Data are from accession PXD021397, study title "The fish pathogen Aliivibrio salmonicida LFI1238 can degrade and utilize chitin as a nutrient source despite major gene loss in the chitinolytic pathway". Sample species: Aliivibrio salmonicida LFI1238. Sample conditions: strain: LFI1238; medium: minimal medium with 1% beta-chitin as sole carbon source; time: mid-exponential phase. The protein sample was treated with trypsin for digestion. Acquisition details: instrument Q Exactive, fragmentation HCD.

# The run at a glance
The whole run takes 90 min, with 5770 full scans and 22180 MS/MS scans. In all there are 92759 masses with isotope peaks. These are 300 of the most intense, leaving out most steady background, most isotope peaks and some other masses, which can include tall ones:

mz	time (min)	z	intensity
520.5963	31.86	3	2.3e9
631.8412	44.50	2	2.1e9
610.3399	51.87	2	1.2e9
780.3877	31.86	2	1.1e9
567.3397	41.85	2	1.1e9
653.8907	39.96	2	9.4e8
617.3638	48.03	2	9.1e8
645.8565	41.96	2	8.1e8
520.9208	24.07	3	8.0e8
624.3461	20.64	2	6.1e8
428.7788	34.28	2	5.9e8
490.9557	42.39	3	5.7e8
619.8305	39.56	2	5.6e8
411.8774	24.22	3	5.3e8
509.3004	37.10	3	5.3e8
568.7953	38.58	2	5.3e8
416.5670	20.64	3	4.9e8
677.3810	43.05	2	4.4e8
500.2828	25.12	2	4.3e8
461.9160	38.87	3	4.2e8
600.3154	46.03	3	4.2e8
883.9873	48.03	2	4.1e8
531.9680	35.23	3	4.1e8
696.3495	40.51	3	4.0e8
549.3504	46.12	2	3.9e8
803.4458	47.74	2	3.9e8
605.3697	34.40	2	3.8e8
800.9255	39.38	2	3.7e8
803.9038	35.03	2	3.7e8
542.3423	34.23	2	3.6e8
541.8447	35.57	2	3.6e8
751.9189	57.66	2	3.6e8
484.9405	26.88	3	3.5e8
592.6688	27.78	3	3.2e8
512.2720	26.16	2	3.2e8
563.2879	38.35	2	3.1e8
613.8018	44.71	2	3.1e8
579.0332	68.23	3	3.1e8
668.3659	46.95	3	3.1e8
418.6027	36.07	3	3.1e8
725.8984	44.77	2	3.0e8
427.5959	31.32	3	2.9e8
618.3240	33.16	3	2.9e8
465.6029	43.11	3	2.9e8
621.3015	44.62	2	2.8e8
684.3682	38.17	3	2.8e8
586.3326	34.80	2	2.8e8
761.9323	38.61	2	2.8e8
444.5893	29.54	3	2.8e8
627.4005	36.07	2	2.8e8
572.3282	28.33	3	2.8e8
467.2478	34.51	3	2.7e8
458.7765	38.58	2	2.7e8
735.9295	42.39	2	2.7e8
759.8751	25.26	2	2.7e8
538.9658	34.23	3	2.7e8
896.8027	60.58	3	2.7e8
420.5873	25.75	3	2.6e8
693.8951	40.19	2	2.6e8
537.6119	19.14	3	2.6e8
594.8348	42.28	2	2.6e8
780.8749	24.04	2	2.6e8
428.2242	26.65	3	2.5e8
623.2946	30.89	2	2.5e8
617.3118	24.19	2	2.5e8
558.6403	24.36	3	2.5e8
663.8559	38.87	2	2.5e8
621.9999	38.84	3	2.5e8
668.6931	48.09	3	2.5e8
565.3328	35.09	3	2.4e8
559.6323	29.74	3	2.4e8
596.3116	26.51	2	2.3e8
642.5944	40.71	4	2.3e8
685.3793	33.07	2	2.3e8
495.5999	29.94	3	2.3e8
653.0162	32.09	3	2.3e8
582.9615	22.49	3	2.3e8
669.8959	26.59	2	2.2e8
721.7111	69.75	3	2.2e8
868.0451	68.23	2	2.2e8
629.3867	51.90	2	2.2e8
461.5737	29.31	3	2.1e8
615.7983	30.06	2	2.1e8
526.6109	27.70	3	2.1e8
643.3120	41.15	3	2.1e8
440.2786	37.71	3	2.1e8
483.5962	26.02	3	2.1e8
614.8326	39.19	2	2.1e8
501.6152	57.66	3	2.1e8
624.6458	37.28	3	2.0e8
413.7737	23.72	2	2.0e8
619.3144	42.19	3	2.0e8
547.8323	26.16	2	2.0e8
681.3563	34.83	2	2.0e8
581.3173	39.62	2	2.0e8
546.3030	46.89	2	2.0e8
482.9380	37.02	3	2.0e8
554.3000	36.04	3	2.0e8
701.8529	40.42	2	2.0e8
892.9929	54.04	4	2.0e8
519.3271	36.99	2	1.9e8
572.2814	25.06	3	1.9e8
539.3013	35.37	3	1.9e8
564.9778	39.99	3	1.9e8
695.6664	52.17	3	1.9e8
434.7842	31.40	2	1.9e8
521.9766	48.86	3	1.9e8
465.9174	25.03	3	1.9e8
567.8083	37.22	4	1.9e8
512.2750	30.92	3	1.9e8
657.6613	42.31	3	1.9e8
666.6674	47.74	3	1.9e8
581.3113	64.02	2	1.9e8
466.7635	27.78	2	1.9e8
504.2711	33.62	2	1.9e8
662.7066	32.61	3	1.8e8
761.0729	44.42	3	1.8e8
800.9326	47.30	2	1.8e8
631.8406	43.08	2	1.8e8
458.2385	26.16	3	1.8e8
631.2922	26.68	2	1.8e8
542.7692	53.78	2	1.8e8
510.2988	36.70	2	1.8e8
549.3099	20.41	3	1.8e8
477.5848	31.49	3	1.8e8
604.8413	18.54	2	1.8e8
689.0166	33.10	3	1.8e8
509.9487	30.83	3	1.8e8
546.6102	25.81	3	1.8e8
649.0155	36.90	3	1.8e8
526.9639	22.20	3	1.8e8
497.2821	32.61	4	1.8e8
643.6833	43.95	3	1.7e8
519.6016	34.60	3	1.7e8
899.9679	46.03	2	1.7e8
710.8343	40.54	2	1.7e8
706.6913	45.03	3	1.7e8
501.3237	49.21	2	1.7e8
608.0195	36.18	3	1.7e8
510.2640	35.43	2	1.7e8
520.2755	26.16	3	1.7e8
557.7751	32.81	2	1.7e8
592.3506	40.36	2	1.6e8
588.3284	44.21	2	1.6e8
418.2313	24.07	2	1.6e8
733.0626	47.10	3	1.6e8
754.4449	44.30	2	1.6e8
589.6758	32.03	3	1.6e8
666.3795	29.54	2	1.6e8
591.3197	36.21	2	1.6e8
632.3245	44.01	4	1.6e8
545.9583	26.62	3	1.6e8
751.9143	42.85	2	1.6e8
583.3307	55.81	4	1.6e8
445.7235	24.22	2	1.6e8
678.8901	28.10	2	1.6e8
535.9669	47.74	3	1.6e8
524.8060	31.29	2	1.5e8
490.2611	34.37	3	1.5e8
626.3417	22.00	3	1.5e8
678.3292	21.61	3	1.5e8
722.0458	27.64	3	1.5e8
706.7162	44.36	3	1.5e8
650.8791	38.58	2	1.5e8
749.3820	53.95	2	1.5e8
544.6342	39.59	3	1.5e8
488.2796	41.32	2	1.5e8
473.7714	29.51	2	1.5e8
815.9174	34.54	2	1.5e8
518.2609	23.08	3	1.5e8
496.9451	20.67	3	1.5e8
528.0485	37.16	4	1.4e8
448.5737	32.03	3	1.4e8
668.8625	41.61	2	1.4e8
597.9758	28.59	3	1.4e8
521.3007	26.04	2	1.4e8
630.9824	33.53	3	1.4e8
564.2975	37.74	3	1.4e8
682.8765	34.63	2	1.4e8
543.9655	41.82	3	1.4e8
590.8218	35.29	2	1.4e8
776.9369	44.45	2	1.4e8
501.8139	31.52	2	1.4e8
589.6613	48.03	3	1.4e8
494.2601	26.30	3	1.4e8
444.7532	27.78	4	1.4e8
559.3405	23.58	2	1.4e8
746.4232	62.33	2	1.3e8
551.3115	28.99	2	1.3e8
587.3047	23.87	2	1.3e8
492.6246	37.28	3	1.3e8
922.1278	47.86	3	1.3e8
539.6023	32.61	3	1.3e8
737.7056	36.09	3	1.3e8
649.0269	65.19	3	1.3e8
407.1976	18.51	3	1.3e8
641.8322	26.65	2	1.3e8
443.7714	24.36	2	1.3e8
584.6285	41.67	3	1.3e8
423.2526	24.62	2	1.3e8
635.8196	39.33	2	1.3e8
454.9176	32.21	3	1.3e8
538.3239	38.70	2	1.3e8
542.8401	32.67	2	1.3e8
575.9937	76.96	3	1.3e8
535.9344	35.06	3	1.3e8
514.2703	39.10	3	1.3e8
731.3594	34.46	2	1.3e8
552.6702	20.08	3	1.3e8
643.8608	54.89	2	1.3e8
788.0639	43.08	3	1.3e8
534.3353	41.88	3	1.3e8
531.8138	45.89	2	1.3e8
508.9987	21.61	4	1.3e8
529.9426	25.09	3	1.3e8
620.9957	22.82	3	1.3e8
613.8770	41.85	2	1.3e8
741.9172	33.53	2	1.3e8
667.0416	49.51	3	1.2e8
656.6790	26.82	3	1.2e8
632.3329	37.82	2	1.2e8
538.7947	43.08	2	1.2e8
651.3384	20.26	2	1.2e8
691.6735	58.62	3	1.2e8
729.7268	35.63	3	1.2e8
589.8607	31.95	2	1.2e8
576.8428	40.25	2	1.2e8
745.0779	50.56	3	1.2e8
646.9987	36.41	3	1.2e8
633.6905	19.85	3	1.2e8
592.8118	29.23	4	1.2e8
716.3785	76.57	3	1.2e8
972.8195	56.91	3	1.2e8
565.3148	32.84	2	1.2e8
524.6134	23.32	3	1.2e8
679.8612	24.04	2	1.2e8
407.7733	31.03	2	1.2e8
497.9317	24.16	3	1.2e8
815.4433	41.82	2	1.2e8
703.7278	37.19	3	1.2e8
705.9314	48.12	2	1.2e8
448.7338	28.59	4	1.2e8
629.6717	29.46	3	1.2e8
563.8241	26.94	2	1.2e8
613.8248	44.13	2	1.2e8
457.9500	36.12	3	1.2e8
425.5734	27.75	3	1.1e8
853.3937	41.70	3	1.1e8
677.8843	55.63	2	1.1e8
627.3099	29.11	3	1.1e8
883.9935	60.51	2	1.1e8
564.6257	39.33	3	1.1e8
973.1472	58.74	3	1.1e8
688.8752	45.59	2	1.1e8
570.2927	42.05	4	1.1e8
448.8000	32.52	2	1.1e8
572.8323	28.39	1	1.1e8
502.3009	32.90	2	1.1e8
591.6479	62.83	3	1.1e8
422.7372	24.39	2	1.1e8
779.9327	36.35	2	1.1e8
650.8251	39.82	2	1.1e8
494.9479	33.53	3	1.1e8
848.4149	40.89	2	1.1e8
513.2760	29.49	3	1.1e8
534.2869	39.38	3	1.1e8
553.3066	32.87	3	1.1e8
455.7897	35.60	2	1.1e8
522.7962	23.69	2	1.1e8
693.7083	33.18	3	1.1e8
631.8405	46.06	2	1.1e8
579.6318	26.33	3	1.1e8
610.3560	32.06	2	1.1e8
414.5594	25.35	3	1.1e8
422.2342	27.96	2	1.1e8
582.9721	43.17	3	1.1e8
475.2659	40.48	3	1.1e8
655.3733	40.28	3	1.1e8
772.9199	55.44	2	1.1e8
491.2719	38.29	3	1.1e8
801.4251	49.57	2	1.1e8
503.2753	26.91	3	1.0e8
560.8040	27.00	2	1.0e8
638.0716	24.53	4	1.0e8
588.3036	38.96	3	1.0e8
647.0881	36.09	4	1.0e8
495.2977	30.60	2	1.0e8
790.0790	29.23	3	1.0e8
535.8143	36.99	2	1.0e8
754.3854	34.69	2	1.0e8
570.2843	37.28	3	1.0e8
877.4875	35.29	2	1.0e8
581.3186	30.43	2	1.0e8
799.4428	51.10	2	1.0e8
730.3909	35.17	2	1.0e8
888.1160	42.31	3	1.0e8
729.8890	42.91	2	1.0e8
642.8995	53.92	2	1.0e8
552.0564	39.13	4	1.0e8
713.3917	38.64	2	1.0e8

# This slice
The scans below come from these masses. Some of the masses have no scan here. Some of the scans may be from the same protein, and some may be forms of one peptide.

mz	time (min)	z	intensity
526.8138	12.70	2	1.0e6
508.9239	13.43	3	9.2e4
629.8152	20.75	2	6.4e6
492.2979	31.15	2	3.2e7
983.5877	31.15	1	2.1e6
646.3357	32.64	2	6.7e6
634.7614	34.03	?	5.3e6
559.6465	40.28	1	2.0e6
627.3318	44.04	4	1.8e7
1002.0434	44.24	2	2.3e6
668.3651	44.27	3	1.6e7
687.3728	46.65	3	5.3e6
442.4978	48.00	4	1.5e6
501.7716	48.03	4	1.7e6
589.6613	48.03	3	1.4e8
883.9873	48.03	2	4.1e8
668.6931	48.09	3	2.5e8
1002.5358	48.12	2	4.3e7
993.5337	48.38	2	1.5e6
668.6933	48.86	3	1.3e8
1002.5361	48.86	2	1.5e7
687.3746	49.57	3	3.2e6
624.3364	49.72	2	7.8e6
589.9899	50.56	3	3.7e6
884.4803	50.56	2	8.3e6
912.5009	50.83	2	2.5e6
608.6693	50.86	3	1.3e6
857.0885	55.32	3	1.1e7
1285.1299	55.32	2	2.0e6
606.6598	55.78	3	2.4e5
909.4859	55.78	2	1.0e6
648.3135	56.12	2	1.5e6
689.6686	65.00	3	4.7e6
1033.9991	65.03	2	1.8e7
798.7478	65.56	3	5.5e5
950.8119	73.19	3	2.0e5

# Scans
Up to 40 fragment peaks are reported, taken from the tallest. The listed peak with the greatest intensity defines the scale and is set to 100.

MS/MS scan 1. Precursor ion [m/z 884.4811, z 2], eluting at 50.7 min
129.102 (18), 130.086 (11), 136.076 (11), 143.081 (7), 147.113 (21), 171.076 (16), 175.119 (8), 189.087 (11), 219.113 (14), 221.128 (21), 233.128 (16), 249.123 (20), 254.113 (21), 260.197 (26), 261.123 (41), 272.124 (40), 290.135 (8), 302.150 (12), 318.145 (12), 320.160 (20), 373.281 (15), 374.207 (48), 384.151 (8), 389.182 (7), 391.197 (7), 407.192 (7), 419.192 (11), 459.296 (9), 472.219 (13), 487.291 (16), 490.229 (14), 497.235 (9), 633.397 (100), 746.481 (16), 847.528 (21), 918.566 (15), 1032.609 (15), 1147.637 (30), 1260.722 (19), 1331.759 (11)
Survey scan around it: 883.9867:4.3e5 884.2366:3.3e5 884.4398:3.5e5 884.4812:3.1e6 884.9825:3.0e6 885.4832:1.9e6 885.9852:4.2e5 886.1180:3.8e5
Plausible peptides:
1. TSTFALN[+0.9840]NATLPYIIK, probability 95%
From: Alanine dehydrogenase (aladh, B6ENN0)
Peak labels:
129.102 y1-H2O
130.086 y1-NH3
136.076 imm. Y
147.113 y1
171.076 b2-H2O
189.087 b2
219.113 int. FA
221.128 int. TF-CO
233.128 int. PY-CO
249.123 int. TF
260.197 y2
261.123 int. PY
272.124 b3-H2O
290.135 b3
302.150 int. TFA-H2O
320.160 int. TFA
373.281 y3
374.207 int. LPY
407.192 int. STFA
419.192 b4-H2O
487.291 int. LPYI
490.229 b5-H2O
633.397 y5
746.481 y6
847.528 y7
918.566 y8
1032.609 y9
1147.637 y10
1260.722 y11
1331.759 y12

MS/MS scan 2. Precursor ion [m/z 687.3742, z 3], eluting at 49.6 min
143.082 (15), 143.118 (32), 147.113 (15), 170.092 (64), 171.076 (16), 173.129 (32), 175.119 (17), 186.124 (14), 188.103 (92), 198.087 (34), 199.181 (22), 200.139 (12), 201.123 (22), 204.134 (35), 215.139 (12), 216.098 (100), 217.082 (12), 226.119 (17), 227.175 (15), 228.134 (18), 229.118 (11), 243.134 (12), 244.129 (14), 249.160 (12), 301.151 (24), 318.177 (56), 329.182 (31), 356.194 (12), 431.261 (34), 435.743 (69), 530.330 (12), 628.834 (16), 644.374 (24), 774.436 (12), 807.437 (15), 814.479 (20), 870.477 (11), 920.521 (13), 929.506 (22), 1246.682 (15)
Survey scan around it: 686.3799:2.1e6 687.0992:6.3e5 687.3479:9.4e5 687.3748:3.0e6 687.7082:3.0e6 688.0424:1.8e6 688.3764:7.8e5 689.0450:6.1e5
Plausible peptides:
1. [+57.0215]-SALLEDKGFLDGLNVINGK, probability 75%
2. something else, probability 25%
From: Alanine dehydrogenase (aladh, B6ENN0), if the peptide is right
Peak labels:
147.113 y1
186.124 y2-H2O
188.103 a2
198.087 b2-H2O
199.181 int. LL-CO
200.139 int. LN-CO
201.123 int. LD-CO
204.134 y2
215.139 int. LE-CO
216.098 b2
227.175 int. LL
228.134 int. LN
229.118 int. LD
243.134 int. LE
244.129 int. DK
301.151 y3-NH3
318.177 y3
329.182 b3
431.261 y4
530.330 y5
644.374 y6
814.479 y8
929.506 y9
1246.682 y12

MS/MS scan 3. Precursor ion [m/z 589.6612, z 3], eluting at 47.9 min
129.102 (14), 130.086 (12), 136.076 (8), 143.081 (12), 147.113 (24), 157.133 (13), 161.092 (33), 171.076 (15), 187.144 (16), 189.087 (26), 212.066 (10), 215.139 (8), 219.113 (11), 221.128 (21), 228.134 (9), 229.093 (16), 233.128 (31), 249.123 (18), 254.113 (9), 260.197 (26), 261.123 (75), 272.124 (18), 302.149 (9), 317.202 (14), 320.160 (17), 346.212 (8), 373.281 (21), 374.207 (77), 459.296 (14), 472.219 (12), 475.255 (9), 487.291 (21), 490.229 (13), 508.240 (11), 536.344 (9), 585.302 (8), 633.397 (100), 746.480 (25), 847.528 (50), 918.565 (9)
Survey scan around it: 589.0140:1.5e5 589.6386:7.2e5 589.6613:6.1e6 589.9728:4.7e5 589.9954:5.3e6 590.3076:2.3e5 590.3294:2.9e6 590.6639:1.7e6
Against scan 1, this peptide measures about 0.99 Da lighter. Recurring here: scan 1's b2, y1, y2, y3, y5, y6, y7 and y8.
Plausible peptides:
1. TSTFALNNATLPYIIK, probability 99%
From: Alanine dehydrogenase (aladh, B6ENN0)
Peak labels:
129.102 y1-H2O
130.086 y1-NH3
136.076 imm. Y
147.113 y1
161.092 a2
171.076 b2-H2O
187.144 y3^2
189.087 b2
215.139 int. TL
219.113 int. FA
221.128 int. TF-CO
228.134 int. LN
229.093 int. NN
233.128 int. PY-CO
249.123 int. TF
260.197 y2
261.123 int. PY
272.124 b3-H2O
302.149 int. TFA-H2O
317.202 y5^2
320.160 int. TFA
373.281 y3
374.207 int. LPY
475.255 int. TLPY
487.291 int. LPYI
490.229 b5-H2O
508.240 b5
536.344 y4
633.397 y5
746.480 y6
847.528 y7
918.565 y8

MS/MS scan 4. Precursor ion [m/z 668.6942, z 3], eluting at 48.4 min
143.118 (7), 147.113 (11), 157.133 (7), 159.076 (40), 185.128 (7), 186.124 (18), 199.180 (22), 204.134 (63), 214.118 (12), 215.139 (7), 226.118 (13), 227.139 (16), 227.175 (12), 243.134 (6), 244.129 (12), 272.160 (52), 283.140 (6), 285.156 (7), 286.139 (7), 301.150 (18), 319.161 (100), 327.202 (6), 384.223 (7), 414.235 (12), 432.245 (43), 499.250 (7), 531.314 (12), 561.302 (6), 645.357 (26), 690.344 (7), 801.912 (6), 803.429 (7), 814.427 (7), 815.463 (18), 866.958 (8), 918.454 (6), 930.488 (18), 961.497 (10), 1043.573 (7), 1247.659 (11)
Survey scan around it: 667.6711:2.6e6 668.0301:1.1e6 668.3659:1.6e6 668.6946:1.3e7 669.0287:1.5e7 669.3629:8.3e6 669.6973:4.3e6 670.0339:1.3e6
Plausible peptides:
1. SALLEDKGFLDGLNVIN[+0.9840]GK, probability 99%
From: Alanine dehydrogenase (aladh, B6ENN0)
Peak labels:
147.113 y1
157.133 int. AL-CO
159.076 b2
185.128 int. AL
186.124 y2-H2O
199.180 int. LL-CO
204.134 y2
214.118 int. NV
215.139 int. LE-CO
227.175 int. LL
243.134 int. LE
244.129 int. DK
272.160 b3
285.156 int. GLN
286.139 int. LDG
301.150 y3-H2O
319.161 y3
327.202 int. LNV
384.223 int. GLNV
414.235 y4-H2O
432.245 y4
531.314 y5
645.357 y6
814.427 b8
815.463 y8
866.958 y16^2
930.488 y9
961.497 b9
1043.573 y10
1247.659 y12

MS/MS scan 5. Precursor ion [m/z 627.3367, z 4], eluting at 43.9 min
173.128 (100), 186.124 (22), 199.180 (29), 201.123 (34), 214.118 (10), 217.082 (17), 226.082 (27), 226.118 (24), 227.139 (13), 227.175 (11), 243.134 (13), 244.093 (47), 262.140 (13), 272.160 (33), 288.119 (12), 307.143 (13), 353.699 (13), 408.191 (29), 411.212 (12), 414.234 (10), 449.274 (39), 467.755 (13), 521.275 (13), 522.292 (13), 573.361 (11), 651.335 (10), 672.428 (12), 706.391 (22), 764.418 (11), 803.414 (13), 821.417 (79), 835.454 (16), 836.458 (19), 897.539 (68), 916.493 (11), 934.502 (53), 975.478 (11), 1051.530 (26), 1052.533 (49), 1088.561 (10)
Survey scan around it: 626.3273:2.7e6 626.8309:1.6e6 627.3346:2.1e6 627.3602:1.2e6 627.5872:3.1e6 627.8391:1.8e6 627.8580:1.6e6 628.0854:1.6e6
Relative to scan 4, the neutral mass is about 502.26 Da heavier. Shared peaks include scan 4's b3. Shifted by that mass: that scan's y2 to 706.391 (y6 here), y3 to 821.417 (y7 here), y4 to 934.502 (y8 here).
Plausible peptides:
1. SALLEDKGFLDGLNVIN[+0.9840]GKITC[+57.0215]K, probability 90%
From: Alanine dehydrogenase (aladh, B6ENN0)
Peak labels:
272.160 b3
307.143 y2
353.699 y6^2
408.191 y3
411.212 y7^2
414.234 int. IN[+0.9840]GK
467.755 y8^2
521.275 y4
706.391 y6
764.418 y14-H2O^2
803.414 y7-H2O
821.417 y7
916.493 y8-H2O
934.502 y8
1052.533 y19-H2O^2

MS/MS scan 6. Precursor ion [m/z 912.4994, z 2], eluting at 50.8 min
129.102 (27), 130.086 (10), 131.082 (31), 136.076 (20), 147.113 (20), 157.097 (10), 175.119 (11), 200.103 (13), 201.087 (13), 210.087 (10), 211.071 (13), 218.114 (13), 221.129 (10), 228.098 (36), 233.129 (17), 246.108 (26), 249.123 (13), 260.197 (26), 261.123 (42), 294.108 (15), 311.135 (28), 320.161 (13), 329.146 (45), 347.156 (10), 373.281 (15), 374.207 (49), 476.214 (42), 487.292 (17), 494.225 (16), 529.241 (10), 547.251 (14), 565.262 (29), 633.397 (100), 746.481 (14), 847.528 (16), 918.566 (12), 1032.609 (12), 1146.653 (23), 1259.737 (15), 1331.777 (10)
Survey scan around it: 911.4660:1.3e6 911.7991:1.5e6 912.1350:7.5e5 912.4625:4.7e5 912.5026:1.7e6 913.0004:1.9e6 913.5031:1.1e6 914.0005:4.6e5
Compared with scan 3, the neutral mass is about 57.02 Da heavier. The peaks in common include scan 3's y1, y2, y3, y5, y6, y7 and y8. Moved by the same mass: that scan's b2 to 246.108, b5 to 565.262.
Plausible peptides:
1. [+57.0215]-TSTFALNNATLPYIIK, probability 75%
2. something else, probability 25%
From: Alanine dehydrogenase (aladh, B6ENN0), if the peptide is right
Peak labels:
129.102 y1-H2O
130.086 y1-NH3
131.082 a1
136.076 imm. Y
147.113 y1
218.114 a2
221.129 int. TF-CO
228.098 b2-H2O
233.129 int. PY-CO
246.108 b2
249.123 int. TF
260.197 y2
261.123 int. PY
320.161 int. TFA
329.146 b3-H2O
347.156 b3
373.281 y3
374.207 int. LPY
476.214 b4-H2O
487.292 int. LPYI
494.225 b4
547.251 b5-H2O
565.262 b5
633.397 y5
746.481 y6
847.528 y7
918.566 y8
1032.609 y9
1146.653 y10
1259.737 y11

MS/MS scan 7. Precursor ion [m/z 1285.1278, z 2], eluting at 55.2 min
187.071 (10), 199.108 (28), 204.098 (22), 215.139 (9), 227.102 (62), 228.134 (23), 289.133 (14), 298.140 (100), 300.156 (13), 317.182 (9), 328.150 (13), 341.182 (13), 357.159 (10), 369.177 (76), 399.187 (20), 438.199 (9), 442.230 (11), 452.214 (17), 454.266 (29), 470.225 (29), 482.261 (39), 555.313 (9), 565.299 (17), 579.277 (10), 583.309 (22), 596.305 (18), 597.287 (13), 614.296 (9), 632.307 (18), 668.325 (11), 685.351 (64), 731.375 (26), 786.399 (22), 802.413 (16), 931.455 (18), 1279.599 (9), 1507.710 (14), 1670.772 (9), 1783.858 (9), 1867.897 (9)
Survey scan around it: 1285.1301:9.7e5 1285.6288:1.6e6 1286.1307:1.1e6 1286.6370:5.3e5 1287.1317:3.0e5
Plausible peptides:
1. ITC[+57.0215]KEVAESFNLDYITPEAALNA, probability 99%
From: Alanine dehydrogenase (aladh, B6ENN0)
Peak labels:
187.071 y2-NH3
204.098 y2
215.139 b2
298.140 int. PEA
300.156 y3-NH3
317.182 y3
328.150 int. TPE
357.159 b3-H2O
369.177 int. PEAA
399.187 int. TPEA
442.230 y5-NH3
482.261 int. PEAAL
596.305 int. PEAALN
614.296 b5-H2O
632.307 b5
668.325 y7-NH3
685.351 y7
731.375 b6
786.399 y8
802.413 b7
931.455 b8
1279.599 b11
1507.710 b13
1670.772 b14
1783.858 b15

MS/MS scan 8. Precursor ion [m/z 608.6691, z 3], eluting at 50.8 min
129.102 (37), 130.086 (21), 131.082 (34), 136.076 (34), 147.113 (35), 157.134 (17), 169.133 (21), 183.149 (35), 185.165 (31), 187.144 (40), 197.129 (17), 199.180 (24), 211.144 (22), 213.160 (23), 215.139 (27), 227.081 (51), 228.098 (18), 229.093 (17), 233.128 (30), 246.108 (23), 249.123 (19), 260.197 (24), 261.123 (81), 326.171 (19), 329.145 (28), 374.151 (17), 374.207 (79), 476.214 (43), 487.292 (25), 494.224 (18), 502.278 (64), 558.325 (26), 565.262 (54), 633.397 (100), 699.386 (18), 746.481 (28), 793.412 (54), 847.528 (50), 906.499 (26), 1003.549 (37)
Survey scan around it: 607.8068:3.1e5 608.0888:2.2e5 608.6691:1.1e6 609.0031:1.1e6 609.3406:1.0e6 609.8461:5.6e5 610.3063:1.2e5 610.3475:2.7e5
Relative to scan 3, this peptide measures about 57.02 Da heavier. Shared peaks include scan 3's y1, y2, y3^2, y5, y6 and y7. Moved by the same mass: that scan's b2 to 246.108, b5 to 565.262.
Plausible peptides:
1. [+57.0215]-TSTFALNNATLPYIIK, probability 75%
2. something else, probability 25%
From: Alanine dehydrogenase (aladh, B6ENN0), if the peptide is right
Peak labels:
129.102 y1-H2O
130.086 y1-NH3
131.082 a1
136.076 imm. Y
147.113 y1
183.149 int. LP-CO
187.144 y3^2
197.129 int. TL-H2O
211.144 int. LP
215.139 int. TL
228.098 b2-H2O
229.093 int. NN
233.128 int. PY-CO
246.108 b2
249.123 int. TF
260.197 y2
261.123 int. PY
329.145 b3-H2O
374.207 int. LPY
476.214 b4-H2O
487.292 int. LPYI
494.224 b4
565.262 b5
633.397 y5
746.481 y6
847.528 y7

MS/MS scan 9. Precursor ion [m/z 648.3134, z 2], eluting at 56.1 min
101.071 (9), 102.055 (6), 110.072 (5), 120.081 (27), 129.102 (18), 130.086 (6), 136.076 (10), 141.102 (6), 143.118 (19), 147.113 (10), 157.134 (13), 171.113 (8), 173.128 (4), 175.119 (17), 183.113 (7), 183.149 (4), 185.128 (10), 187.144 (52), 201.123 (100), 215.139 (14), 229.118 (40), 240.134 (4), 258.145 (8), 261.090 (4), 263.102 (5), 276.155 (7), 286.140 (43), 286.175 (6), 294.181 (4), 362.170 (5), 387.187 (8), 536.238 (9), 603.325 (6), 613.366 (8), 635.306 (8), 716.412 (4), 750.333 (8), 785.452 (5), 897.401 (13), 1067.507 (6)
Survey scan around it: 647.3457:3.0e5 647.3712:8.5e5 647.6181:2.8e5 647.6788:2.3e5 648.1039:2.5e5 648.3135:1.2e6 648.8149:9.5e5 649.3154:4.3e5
Plausible peptides:
1. DLGLFDVMEEK, probability 99%
From: 3-ketoacyl-CoA thiolase (fadA, B6EGU1)
Peak labels:
102.055 imm. E
120.081 imm. F
129.102 y1-H2O
130.086 y1-NH3
143.118 int. LG-CO
147.113 y1
171.113 int. LG
201.123 a2
229.118 b2
258.145 a3
261.090 int. ME
263.102 int. FD
276.155 y2
286.140 b3
362.170 int. FDV
387.187 y3-H2O
536.238 y4
635.306 y5
750.333 y6
897.401 y7
1067.507 y9

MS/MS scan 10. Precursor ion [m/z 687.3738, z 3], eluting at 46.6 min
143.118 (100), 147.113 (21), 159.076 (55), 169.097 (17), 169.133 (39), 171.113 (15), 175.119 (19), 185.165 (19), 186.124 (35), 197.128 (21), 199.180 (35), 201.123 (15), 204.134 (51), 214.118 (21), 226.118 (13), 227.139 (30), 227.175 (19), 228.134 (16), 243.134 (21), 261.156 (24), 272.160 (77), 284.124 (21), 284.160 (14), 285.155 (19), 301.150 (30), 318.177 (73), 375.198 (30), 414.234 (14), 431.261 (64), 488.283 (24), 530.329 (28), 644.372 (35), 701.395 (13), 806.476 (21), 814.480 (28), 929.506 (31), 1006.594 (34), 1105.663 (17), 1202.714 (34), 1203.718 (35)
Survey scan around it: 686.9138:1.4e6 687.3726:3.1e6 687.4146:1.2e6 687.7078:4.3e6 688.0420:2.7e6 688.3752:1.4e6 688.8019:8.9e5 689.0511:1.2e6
Against scan 4, the neutral mass is about 56.04 Da heavier. Shared peaks include that scan's b2, b3, y1 and y2.
Plausible peptides:
1. SALLEDK[+57.0215]GFLDGLNVINGK, probability 55%
2. SALLE[+57.0215]DKGFLDGLNVINGK, probability 10%
3. SALLED[+57.0215]KGFLDGLNVINGK, probability 5%
4. something else, probability 30%
Too few site-determining ions to place the modification firmly.
From: Alanine dehydrogenase (aladh, B6ENN0), if the peptide is right
Peak labels (first sequence):
143.118 int. GL-CO
147.113 y1
159.076 b2
171.113 int. GL
186.124 y2-H2O
199.180 int. LL-CO
204.134 y2
214.118 int. NV
227.175 int. LL
228.134 int. LN
243.134 int. LE
272.160 b3
285.155 int. GLN
301.150 y3-NH3
318.177 y3
414.234 y4-NH3
431.261 y4
530.329 y5
644.372 y6
814.480 y8
929.506 y9

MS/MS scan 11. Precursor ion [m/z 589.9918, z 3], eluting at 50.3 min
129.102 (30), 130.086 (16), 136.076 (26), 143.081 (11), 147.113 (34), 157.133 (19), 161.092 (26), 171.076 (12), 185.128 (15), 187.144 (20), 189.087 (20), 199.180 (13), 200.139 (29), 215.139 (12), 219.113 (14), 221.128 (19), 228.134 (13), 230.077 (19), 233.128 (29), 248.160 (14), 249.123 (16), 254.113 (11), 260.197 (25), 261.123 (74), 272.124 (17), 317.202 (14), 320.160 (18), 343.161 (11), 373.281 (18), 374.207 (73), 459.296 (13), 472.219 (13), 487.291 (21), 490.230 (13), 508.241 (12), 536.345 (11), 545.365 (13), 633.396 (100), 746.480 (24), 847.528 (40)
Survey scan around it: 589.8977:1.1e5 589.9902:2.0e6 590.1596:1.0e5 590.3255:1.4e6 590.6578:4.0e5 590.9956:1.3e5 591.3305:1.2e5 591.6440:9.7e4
Plausible peptides:
1. TSTFALN[+0.9840]NATLPYIIK, probability 50%
2. TSTFALNN[+0.9840]ATLPYIIK, probability 25%
3. TSTFALNNATLPYIIK via the M+1 peak, probability 25%
From: Alanine dehydrogenase (aladh, B6ENN0)
Peak labels (first sequence):
129.102 y1-H2O
130.086 y1-NH3
136.076 imm. Y
147.113 y1
157.133 int. AL-CO
161.092 a2
171.076 b2-H2O
185.128 int. AL
187.144 y3^2
189.087 b2
215.139 int. TL
219.113 int. FA
221.128 int. TF-CO
230.077 int. N[+0.9840]N
233.128 int. PY-CO
249.123 int. TF
260.197 y2
261.123 int. PY
272.124 b3-H2O
317.202 y5^2
320.160 int. TFA
343.161 int. LN[+0.9840]N
373.281 y3
374.207 int. LPY
487.291 int. LPYI
490.230 b5-H2O
508.241 b5
536.345 y4
633.396 y5
746.480 y6
847.528 y7

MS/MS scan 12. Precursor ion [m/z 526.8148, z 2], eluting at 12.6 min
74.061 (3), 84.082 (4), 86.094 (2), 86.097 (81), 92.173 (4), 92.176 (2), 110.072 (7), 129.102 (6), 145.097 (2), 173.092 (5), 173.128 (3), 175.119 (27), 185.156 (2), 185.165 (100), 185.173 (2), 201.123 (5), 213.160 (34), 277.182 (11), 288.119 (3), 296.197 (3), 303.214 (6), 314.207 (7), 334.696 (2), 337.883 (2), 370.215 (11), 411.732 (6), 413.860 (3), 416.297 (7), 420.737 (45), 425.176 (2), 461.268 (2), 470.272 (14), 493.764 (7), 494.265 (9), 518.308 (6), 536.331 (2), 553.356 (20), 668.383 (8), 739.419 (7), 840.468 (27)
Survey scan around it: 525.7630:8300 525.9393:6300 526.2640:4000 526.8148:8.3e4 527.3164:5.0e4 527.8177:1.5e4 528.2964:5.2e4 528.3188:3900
Plausible peptides:
1. LVTADHIKR, probability 99%
From: Alanine dehydrogenase (aladh, B6ENN0)
Peak labels:
74.061 imm. T
84.082 imm. K-NH3
86.097 imm. L/I
110.072 imm. H
145.097 int. TA-CO
173.092 int. TA
173.128 int. VT-CO
175.119 y1
185.165 a2
201.123 int. VT
213.160 b2
277.182 y4^2
288.119 int. TAD
296.197 b3-H2O
303.214 y2
314.207 b3
334.696 y5^2
370.215 y6^2
411.732 y7-H2O^2
416.297 y3
420.737 y7^2
425.176 int. TADH
461.268 y8-H2O^2
470.272 y8^2
536.331 y4-NH3
553.356 y4
668.383 y5
739.419 y6
840.468 y7

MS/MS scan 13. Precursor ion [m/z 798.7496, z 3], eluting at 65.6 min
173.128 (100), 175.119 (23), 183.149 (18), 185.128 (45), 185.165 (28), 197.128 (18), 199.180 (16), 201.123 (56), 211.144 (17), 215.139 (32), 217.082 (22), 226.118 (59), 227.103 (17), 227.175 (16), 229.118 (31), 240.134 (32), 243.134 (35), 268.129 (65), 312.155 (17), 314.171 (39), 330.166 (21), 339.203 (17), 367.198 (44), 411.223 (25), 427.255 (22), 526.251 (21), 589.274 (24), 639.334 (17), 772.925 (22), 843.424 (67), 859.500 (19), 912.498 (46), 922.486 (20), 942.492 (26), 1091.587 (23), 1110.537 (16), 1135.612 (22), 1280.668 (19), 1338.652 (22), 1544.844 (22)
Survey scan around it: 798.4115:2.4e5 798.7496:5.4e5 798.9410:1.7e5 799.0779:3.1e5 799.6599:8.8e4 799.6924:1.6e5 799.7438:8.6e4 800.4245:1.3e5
Plausible peptides:
1. SIIDSINHTEVELVGFIDTYK via the M+1 peak, probability 90%
From: Capsular polysaccharide biosynthesis protein NeuD (neuD, B6EHB8)
Peak labels:
173.128 a2
201.123 b2
312.155 int. TEV-H2O
330.166 int. TEV
411.223 y3
526.251 y4
639.334 y5
843.424 y7
942.492 y8
1110.537 b10
1338.652 b12

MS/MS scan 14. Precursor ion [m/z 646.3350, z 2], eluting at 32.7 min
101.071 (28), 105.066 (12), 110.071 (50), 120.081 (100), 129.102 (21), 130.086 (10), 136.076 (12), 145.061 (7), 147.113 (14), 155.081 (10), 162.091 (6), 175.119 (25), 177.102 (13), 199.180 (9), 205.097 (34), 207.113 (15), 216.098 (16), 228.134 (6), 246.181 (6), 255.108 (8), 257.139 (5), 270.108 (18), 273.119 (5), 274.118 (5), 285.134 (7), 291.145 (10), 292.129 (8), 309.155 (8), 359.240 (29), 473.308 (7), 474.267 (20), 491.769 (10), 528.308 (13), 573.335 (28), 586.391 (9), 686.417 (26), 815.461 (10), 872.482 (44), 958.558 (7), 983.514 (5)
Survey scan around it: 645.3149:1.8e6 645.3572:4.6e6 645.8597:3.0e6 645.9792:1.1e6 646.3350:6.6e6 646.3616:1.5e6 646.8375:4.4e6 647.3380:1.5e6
Plausible peptides:
1. FGSQGEIVDALR, probability 99%
From: Arginine repressor (argR, B6EL38)
Peak labels:
101.071 imm. Q
120.081 imm. F
145.061 int. GS
175.119 y1
177.102 a2
205.097 b2
216.098 int. SQ
255.108 int. GSQ-H2O
273.119 int. GSQ
274.118 b3-H2O
292.129 b3
359.240 y3
474.267 y4
491.769 y9-H2O^2
573.335 y5
686.417 y6
815.461 y7
872.482 y8
983.514 y9-NH3

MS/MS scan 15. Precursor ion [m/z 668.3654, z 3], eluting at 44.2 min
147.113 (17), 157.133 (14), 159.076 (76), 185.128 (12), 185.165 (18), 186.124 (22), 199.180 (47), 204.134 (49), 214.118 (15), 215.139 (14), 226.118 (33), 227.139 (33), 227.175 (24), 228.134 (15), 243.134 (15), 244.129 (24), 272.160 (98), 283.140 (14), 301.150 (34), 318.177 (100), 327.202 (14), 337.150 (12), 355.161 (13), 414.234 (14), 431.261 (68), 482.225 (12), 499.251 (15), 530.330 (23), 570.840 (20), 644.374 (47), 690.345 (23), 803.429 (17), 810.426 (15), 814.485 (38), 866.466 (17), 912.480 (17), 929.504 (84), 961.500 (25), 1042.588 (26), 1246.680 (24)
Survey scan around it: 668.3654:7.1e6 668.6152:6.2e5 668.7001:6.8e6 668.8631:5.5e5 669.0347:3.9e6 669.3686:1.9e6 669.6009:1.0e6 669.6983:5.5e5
Relative to scan 4, the neutral mass is about 0.99 Da lighter. Shared peaks include that scan's b2, b3, b9, y1 and y2. Shifted by that mass: scan 4's y3 to 318.177, y4 to 431.261, y5 to 530.330, y6 to 644.374, y8 to 814.485.
Plausible peptides:
1. SALLEDKGFLDGLNVINGK, probability 99%
From: Alanine dehydrogenase (aladh, B6ENN0)
Peak labels:
147.113 y1
157.133 int. AL-CO
159.076 b2
185.128 int. AL
186.124 y2-H2O
199.180 int. LL-CO
204.134 y2
214.118 int. NV
215.139 int. LE-CO
227.175 int. LL
228.134 int. LN
243.134 int. LE
244.129 int. DK
272.160 b3
301.150 y3-NH3
318.177 y3
327.202 int. LNV
414.234 y4-NH3
431.261 y4
530.330 y5
644.374 y6
814.485 y8
866.466 y16^2
912.480 y9-NH3
929.504 y9
961.500 b9
1042.588 y10
1246.680 y12

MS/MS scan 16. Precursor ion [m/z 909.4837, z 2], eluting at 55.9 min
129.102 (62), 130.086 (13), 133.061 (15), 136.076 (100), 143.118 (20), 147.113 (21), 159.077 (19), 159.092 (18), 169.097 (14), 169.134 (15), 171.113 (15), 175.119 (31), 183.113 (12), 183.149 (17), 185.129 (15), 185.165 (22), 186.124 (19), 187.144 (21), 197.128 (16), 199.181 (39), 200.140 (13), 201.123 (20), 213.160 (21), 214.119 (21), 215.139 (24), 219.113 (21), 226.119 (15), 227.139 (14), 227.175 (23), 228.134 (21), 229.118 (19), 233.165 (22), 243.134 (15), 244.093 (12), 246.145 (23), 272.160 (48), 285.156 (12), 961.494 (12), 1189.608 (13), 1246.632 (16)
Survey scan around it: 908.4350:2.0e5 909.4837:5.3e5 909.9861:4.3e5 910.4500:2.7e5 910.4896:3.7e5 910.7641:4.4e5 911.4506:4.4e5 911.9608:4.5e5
Compared with scan 15, the neutral mass is about 185.12 Da lighter. The peaks in common include that scan's b2, b3 and b9. Shifted by that mass: scan 15's y3 to 133.061 (y1 here), y4 to 246.145 (y2 here).
Plausible peptides:
1. SALLEDKGFLDGLNVIN, probability 90%
From: Alanine dehydrogenase (aladh, B6ENN0)
Peak labels:
133.061 y1
159.077 b2
228.134 y2-H2O
229.118 y2-NH3
246.145 y2
272.160 b3
961.494 b9
1189.608 b11
1246.632 b12

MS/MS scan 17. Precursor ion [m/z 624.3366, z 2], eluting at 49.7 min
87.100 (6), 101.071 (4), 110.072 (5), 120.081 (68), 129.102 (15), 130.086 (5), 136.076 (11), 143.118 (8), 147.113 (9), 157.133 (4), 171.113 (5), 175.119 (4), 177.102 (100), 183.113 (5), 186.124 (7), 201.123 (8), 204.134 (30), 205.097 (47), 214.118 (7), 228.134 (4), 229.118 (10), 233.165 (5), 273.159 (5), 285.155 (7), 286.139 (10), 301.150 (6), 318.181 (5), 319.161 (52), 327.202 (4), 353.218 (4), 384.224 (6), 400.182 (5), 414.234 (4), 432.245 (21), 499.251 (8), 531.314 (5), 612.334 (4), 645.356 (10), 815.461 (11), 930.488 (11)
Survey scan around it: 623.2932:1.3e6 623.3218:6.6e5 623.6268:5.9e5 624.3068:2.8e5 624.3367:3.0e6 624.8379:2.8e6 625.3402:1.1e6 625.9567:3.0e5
Against scan 4, this peptide measures about 756.40 Da lighter. The peaks in common include that scan's y1, y2, y3, y4, y5, y6, y8 and y9. Moved by the same mass: scan 4's b9 to 205.097 (b2 here).
Plausible peptides:
1. GFLDGLNVIN[+0.9840]GK, probability 99%
From: Alanine dehydrogenase (aladh, B6ENN0)
Peak labels:
120.081 imm. F
129.102 y1-H2O
130.086 y1-NH3
143.118 int. GL-CO
147.113 y1
171.113 int. GL
177.102 a2
186.124 y2-H2O
201.123 int. LD-CO
204.134 y2
205.097 b2
214.118 int. NV
228.134 int. LN
229.118 int. LD
285.155 int. GLN
286.139 int. LDG
301.150 y3-H2O
318.181 b3
319.161 y3
327.202 int. LNV
384.224 int. GLNV
400.182 int. DGLN
414.234 y4-H2O
432.245 y4
531.314 y5
645.356 y6
815.461 y8
930.488 y9

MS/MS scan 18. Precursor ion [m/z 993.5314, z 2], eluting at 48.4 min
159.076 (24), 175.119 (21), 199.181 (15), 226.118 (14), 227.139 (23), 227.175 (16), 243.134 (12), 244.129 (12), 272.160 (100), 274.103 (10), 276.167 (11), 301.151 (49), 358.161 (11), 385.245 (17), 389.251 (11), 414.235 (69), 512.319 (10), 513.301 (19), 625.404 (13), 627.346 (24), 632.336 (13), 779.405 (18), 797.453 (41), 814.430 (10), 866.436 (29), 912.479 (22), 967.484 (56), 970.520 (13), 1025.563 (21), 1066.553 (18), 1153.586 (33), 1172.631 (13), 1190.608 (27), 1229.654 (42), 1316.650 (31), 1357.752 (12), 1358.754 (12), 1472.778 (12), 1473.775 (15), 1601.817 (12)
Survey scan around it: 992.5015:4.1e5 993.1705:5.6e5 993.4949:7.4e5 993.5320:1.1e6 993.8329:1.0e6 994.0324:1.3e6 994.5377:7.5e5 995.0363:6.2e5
Against scan 15, this peptide measures about 17.03 Da lighter. The peaks in common include scan 15's b2 and b3. Shifted by that mass: that scan's y3 to 301.151, y4 to 414.235, y5 to 513.301, y6 to 627.346, y8 to 797.453.
Plausible peptides:
1. SALLEDKGFLDGLNVIN[-17.0265]GK, probability 70%
2. something else, probability 30%
From: Alanine dehydrogenase (aladh, B6ENN0), if the peptide is right
Peak labels:
159.076 b2
199.181 int. LL-CO
227.175 int. LL
243.134 int. LE
244.129 int. DK
272.160 b3
301.151 y3
358.161 int. LED
385.245 b4
414.235 y4
513.301 y5
627.346 y6
797.453 y8
814.430 b8
912.479 y9
1025.563 y10
1172.631 y11
1229.654 y12
1357.752 y13
1358.754 y13 iso1
1472.778 y14
1473.775 y14 iso1
1601.817 y15

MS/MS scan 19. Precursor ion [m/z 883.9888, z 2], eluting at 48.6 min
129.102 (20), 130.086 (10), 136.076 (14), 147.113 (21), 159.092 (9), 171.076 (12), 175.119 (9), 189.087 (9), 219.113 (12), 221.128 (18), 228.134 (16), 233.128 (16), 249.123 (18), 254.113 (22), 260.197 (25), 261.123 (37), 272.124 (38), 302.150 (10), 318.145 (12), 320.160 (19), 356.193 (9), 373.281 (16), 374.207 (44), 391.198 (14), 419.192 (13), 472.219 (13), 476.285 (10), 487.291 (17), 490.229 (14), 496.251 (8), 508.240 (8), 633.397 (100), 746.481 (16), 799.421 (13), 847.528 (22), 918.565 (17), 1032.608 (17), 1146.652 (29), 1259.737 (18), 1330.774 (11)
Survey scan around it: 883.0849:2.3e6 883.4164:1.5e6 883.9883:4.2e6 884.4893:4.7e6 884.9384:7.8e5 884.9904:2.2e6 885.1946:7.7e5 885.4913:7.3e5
The same neutral mass as scan 3, at another charge. Recurring here: that scan's b5, y1, y2, y3, y5, y6, y7 and y8.
Plausible peptides:
1. TSTFALNNATLPYIIK, probability 99%
From: Alanine dehydrogenase (aladh, B6ENN0)
Peak labels:
129.102 y1-H2O
130.086 y1-NH3
136.076 imm. Y
147.113 y1
171.076 b2-H2O
189.087 b2
219.113 int. FA
221.128 int. TF-CO
228.134 int. LN
233.128 int. PY-CO
249.123 int. TF
260.197 y2
261.123 int. PY
272.124 b3-H2O
302.150 int. TFA-H2O
320.160 int. TFA
373.281 y3
374.207 int. LPY
419.192 b4-H2O
487.291 int. LPYI
490.229 b5-H2O
508.240 b5
633.397 y5
746.481 y6
847.528 y7
918.565 y8
1032.608 y9
1146.652 y10
1259.737 y11
1330.774 y12

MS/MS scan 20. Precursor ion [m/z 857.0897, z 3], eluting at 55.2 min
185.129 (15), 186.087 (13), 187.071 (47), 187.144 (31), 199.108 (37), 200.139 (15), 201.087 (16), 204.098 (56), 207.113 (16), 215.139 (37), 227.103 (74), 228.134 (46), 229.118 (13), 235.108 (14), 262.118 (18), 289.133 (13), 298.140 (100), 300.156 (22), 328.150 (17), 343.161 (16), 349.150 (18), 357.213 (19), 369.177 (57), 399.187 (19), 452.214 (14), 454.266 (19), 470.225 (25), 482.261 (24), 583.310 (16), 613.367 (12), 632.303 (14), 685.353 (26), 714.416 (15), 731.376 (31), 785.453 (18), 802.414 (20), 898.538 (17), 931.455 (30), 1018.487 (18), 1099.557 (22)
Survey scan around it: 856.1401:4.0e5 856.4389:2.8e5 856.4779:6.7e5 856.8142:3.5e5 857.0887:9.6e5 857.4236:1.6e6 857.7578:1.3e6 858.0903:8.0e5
Same neutral mass as scan 7, at another charge and at about the same time. Shared peaks include that scan's b2, b5, b6, b7, b8, y2 and y7.
Plausible peptides:
1. ITC[+57.0215]KEVAESFNLDYITPEAALNA, probability 90%
From: Alanine dehydrogenase (aladh, B6ENN0)
Peak labels:
186.087 y2-H2O
187.071 y2-NH3
187.144 a2
204.098 y2
215.139 b2
298.140 int. PEA
300.156 y3-NH3
328.150 int. TPE
343.161 int. NLD
349.150 int. SFN
369.177 int. PEAA
399.187 int. TPEA
482.261 int. PEAAL
632.303 b5
685.353 y7
731.376 b6
802.414 b7
931.455 b8
1018.487 b9
Probably co-isolated: TIAAIEAGDKEAATAALAIATPLLDR (3+, m/z 856.14): b4 357.213, y5 613.367, y6 714.416, y7 785.453, y8 898.538, b11 1099.557

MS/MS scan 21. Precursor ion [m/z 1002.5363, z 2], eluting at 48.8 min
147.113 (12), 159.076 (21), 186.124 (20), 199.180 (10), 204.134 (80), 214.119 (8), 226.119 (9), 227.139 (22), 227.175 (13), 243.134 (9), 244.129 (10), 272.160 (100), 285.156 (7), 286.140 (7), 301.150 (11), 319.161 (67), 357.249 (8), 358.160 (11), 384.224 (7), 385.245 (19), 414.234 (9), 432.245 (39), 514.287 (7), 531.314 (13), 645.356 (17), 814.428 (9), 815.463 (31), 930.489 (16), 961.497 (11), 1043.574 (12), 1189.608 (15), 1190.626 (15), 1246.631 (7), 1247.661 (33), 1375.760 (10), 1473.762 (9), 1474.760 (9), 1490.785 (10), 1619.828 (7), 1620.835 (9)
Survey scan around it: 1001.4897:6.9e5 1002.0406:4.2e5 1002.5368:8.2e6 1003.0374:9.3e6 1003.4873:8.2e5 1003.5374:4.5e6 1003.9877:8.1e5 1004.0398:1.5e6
Same neutral mass as scan 4, in a different charge state and at about the same time. Shared peaks include that scan's y3, y4, y5, y6, y8, y9, y10 and y12.
Plausible peptides:
1. SALLEDKGFLDGLNVIN[+0.9840]GK, probability 99%
From: Alanine dehydrogenase (aladh, B6ENN0)
Peak labels:
147.113 y1
159.076 b2
186.124 y2-H2O
199.180 int. LL-CO
204.134 y2
214.119 int. NV
227.175 int. LL
243.134 int. LE
244.129 int. DK
272.160 b3
285.156 int. GLN
286.140 int. LDG
301.150 y3-H2O
319.161 y3
357.249 a4
358.160 int. LED
384.224 int. GLNV
385.245 b4
414.234 y4-H2O
432.245 y4
514.287 b5
531.314 y5
645.356 y6
814.428 b8
815.463 y8
930.489 y9
961.497 b9
1043.574 y10
1189.608 b11
1246.631 b12
1247.661 y12
1375.760 y13
1473.762 b14
1474.760 b14 iso1
1490.785 y14
1619.828 y15
1620.835 y15 iso1

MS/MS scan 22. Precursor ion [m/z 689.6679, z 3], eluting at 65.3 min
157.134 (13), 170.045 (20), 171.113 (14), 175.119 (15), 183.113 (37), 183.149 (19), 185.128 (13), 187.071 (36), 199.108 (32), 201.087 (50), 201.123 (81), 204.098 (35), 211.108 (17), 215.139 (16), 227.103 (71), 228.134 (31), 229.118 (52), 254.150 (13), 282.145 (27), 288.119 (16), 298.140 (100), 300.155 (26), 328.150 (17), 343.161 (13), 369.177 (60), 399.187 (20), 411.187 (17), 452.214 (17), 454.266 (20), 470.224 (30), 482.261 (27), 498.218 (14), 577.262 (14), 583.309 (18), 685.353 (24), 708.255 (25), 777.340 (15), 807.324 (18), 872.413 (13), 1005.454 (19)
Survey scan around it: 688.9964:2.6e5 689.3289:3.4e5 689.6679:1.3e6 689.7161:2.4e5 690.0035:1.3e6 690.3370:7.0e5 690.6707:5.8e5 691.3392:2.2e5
Compared with scan 7, the neutral mass is about 502.26 Da lighter. Shared peaks include that scan's y2 and y7. Shifted by that mass: that scan's b6 to 229.118 (b2 here), b7 to 300.155 (b3 here), b11 to 777.340 (b7 here), b13 to 1005.454 (b9 here).
Plausible peptides:
1. EVAESFNLDYITPEAALNA, probability 90%
From: Alanine dehydrogenase (aladh, B6ENN0)
Peak labels:
187.071 y2-NH3
201.123 a2
204.098 y2
211.108 b2-H2O
229.118 b2
282.145 b3-H2O
288.119 int. AES
298.140 int. PEA
300.155 b3
328.150 int. TPE
343.161 int. NLD
369.177 int. PEAA
399.187 int. TPEA
411.187 b4-H2O
482.261 int. PEAAL
498.218 b5-H2O
685.353 y7
777.340 b7
872.413 b8-H2O
1005.454 b9

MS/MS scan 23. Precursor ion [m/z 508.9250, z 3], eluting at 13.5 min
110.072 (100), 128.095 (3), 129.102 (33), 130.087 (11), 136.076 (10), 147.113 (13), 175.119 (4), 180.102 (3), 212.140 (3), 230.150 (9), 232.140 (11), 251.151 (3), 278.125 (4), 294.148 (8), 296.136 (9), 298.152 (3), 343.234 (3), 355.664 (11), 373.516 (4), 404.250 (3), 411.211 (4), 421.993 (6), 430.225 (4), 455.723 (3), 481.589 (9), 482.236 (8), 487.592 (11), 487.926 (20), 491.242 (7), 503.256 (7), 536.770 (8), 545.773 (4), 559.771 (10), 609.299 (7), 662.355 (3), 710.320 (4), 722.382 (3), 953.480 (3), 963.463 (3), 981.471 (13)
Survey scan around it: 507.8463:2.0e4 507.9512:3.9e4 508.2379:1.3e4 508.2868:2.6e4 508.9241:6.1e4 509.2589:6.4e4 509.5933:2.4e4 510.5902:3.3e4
Plausible peptides:
1. HTRAEDLSAHLM[+15.9949]K, probability 99%
From: 3-ketoacyl-CoA thiolase (fadA, B6EGU1)
Peak labels:
110.072 imm. H
129.102 y1-H2O
130.087 y1-NH3
147.113 y1
230.150 y2-CH4SO
251.151 int. HL
278.125 int. SAH-H2O
294.148 y2
296.136 int. SAH
298.152 b5^2
343.234 y3-CH4SO
355.664 b6^2
455.723 b8^2
482.236 b9-H2O^2
487.592 p-CH4SO^3
491.242 b9^2
559.771 b10^2
710.320 b6
953.480 a9
963.463 b9-H2O
981.471 b9

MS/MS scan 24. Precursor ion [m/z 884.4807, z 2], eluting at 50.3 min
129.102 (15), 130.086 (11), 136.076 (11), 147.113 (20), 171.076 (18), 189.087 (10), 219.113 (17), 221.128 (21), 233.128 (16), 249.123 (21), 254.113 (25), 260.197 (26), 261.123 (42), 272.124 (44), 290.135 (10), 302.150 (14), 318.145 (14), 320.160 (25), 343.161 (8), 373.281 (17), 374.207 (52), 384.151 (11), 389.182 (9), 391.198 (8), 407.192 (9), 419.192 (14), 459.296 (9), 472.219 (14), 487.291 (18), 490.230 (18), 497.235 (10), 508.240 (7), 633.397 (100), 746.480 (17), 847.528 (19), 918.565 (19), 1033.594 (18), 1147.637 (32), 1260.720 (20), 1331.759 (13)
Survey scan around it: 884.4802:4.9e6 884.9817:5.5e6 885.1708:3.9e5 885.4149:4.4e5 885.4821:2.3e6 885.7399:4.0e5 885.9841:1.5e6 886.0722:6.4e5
The same precursor as scan 1 and at about the same time. A modification may sit on another residue here, which would move the fragments between the two sites. The peaks in common include scan 1's y3, y5, y6, y7, y8, y10, y11 and y12.
Plausible peptides:
1. TSTFALNN[+0.9840]ATLPYIIK, probability 98%
From: Alanine dehydrogenase (aladh, B6ENN0)
Peak labels:
129.102 y1-H2O
130.086 y1-NH3
136.076 imm. Y
147.113 y1
171.076 b2-H2O
189.087 b2
219.113 int. FA
221.128 int. TF-CO
233.128 int. PY-CO
249.123 int. TF
260.197 y2
261.123 int. PY
272.124 b3-H2O
290.135 b3
302.150 int. TFA-H2O
320.160 int. TFA
343.161 int. LNN[+0.9840]
373.281 y3
374.207 int. LPY
407.192 int. STFA
419.192 b4-H2O
487.291 int. LPYI
490.230 b5-H2O
508.240 b5
633.397 y5
746.480 y6
847.528 y7
918.565 y8
1033.594 y9
1147.637 y10
1260.720 y11
1331.759 y12

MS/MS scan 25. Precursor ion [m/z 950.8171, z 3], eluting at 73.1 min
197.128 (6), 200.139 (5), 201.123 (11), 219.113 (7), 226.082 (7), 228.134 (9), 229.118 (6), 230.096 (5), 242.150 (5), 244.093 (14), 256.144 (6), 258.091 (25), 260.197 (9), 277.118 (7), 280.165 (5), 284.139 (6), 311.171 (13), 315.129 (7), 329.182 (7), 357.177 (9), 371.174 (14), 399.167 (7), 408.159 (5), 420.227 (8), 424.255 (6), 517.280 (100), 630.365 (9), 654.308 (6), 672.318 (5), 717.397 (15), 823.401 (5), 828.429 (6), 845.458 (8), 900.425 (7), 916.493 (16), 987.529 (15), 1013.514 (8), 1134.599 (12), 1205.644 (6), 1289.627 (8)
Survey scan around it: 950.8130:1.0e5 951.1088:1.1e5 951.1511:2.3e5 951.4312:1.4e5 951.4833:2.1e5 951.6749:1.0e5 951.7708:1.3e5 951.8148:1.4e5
Plausible peptides:
1. AGLSIDDIDLFELNEAFAAQSLPC[+57.0215]IK, probability 99%
From: 3-ketoacyl-CoA thiolase (fadA, B6EGU1)
Peak labels:
200.139 int. LN-CO
201.123 int. LS
219.113 int. AF
226.082 int. NE-H2O
228.134 int. LN
229.118 int. ID
230.096 int. PC[+57.0215]-CO
242.150 b3
244.093 int. NE
258.091 int. PC[+57.0215]
260.197 y2
277.118 int. FE
311.171 b4-H2O
315.129 int. NEA
329.182 b4
357.177 int. ELN
371.174 int. LPC[+57.0215]
420.227 y3
424.255 b5-H2O
517.280 y4
630.365 y5
654.308 b7-H2O
672.318 b7
717.397 y6
828.429 y7-NH3
845.458 y7
900.425 b9
916.493 y8
987.529 y9
1013.514 b10
1134.599 y10
1205.644 y11
1289.627 b12

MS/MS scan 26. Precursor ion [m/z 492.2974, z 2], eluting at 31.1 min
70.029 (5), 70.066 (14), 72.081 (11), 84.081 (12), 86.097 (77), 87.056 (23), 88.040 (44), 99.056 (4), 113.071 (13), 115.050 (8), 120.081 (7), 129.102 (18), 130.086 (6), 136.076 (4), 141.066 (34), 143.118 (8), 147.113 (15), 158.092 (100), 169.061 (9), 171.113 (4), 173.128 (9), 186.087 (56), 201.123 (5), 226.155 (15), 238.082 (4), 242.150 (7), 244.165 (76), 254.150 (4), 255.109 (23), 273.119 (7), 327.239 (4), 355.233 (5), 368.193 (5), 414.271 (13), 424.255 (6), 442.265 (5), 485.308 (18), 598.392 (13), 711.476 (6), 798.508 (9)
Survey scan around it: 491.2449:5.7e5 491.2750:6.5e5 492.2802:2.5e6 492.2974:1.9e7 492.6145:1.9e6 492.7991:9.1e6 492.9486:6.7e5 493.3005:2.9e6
Plausible peptides:
1. NASLLAGLPK, probability 99%
From: 3-ketoacyl-CoA thiolase (fadA, B6EGU1)
Peak labels:
70.066 imm. P
84.081 imm. K-NH3
86.097 imm. L/I
87.056 a1
129.102 y1-H2O
130.086 y1-NH3
143.118 int. GL-CO
147.113 y1
158.092 a2
169.061 b2-NH3
171.113 int. GL
173.128 int. SL-CO
186.087 b2
201.123 int. SL
226.155 y2-H2O
242.150 int. LAG
244.165 y2
255.109 b3-H2O
273.119 b3
355.233 int. LLAG
368.193 b4-H2O
414.271 y4
485.308 y5
598.392 y6
711.476 y7
798.508 y8

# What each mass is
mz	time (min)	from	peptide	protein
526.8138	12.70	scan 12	LVTADHIKR	aladh
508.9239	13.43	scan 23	HTRAEDLSAHLM[+15.9949]K	fadA
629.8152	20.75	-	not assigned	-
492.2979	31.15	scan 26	NASLLAGLPK	fadA
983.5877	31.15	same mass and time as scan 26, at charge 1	NASLLAGLPK	fadA
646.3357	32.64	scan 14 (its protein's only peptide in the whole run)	FGSQGEIVDALR	argR (rests on one peptide)
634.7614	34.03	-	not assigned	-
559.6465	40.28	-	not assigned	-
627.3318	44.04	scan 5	SALLEDKGFLDGLNVIN[+0.9840]GKITC[+57.0215]K	aladh
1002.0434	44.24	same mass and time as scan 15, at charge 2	SALLEDKGFLDGLNVINGK	aladh
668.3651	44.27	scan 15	SALLEDKGFLDGLNVINGK	aladh
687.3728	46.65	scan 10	SALLEDK[+57.0215]GFLDGLNVINGK (uncertain)	aladh, if the peptide is right
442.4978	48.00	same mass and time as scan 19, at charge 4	TSTFALNNATLPYIIK	aladh
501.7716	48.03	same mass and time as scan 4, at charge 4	SALLEDKGFLDGLNVIN[+0.9840]GK	aladh
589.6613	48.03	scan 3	TSTFALNNATLPYIIK	aladh
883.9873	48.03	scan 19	TSTFALNNATLPYIIK	aladh
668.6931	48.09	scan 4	SALLEDKGFLDGLNVIN[+0.9840]GK	aladh
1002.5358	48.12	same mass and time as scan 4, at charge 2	SALLEDKGFLDGLNVIN[+0.9840]GK	aladh
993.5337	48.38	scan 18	SALLEDKGFLDGLNVIN[-17.0265]GK (uncertain)	aladh, if the peptide is right
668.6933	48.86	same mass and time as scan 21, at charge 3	SALLEDKGFLDGLNVIN[+0.9840]GK	aladh
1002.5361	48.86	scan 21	SALLEDKGFLDGLNVIN[+0.9840]GK	aladh
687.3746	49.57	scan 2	[+57.0215]-SALLEDKGFLDGLNVINGK (uncertain)	aladh, if the peptide is right
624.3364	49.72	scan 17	GFLDGLNVIN[+0.9840]GK	aladh
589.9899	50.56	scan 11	TSTFALN[+0.9840]NATLPYIIK (modification uncertain)	aladh
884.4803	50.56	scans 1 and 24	TSTFALNN[+0.9840]ATLPYIIK	aladh
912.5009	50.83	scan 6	[+57.0215]-TSTFALNNATLPYIIK (uncertain)	aladh, if the peptide is right
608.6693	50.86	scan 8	[+57.0215]-TSTFALNNATLPYIIK (uncertain)	aladh, if the peptide is right
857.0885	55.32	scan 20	ITC[+57.0215]KEVAESFNLDYITPEAALNA	aladh
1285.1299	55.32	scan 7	ITC[+57.0215]KEVAESFNLDYITPEAALNA	aladh
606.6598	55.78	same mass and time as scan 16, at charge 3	SALLEDKGFLDGLNVIN	aladh
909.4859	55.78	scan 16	SALLEDKGFLDGLNVIN	aladh
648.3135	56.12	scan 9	DLGLFDVMEEK	fadA
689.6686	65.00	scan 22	EVAESFNLDYITPEAALNA	aladh
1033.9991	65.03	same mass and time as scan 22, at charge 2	EVAESFNLDYITPEAALNA	aladh
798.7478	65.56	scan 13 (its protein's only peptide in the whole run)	SIIDSINHTEVELVGFIDTYK via the M+1 peak	neuD (rests on one peptide)
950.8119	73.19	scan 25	AGLSIDDIDLFELNEAFAAQSLPC[+57.0215]IK	fadA

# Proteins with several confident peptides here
- Scans 1, 3, 4, 5, 7, 11, 12, 15, 16, 17, 19, 20, 21, 22 and 24: 8 peptides of Alanine dehydrogenase (aladh, B6ENN0). These scans cover residues 249-257, 308-323 and 331-372 of its 372 residues. Scans 2, 6, 8, 10 and 18 may belong here too.
- Scans 9, 23, 25 and 26: 4 peptides of 3-ketoacyl-CoA thiolase (fadA, B6EGU1). These scans cover residues 24-36, 71-80 and 295-331 of its 387 residues.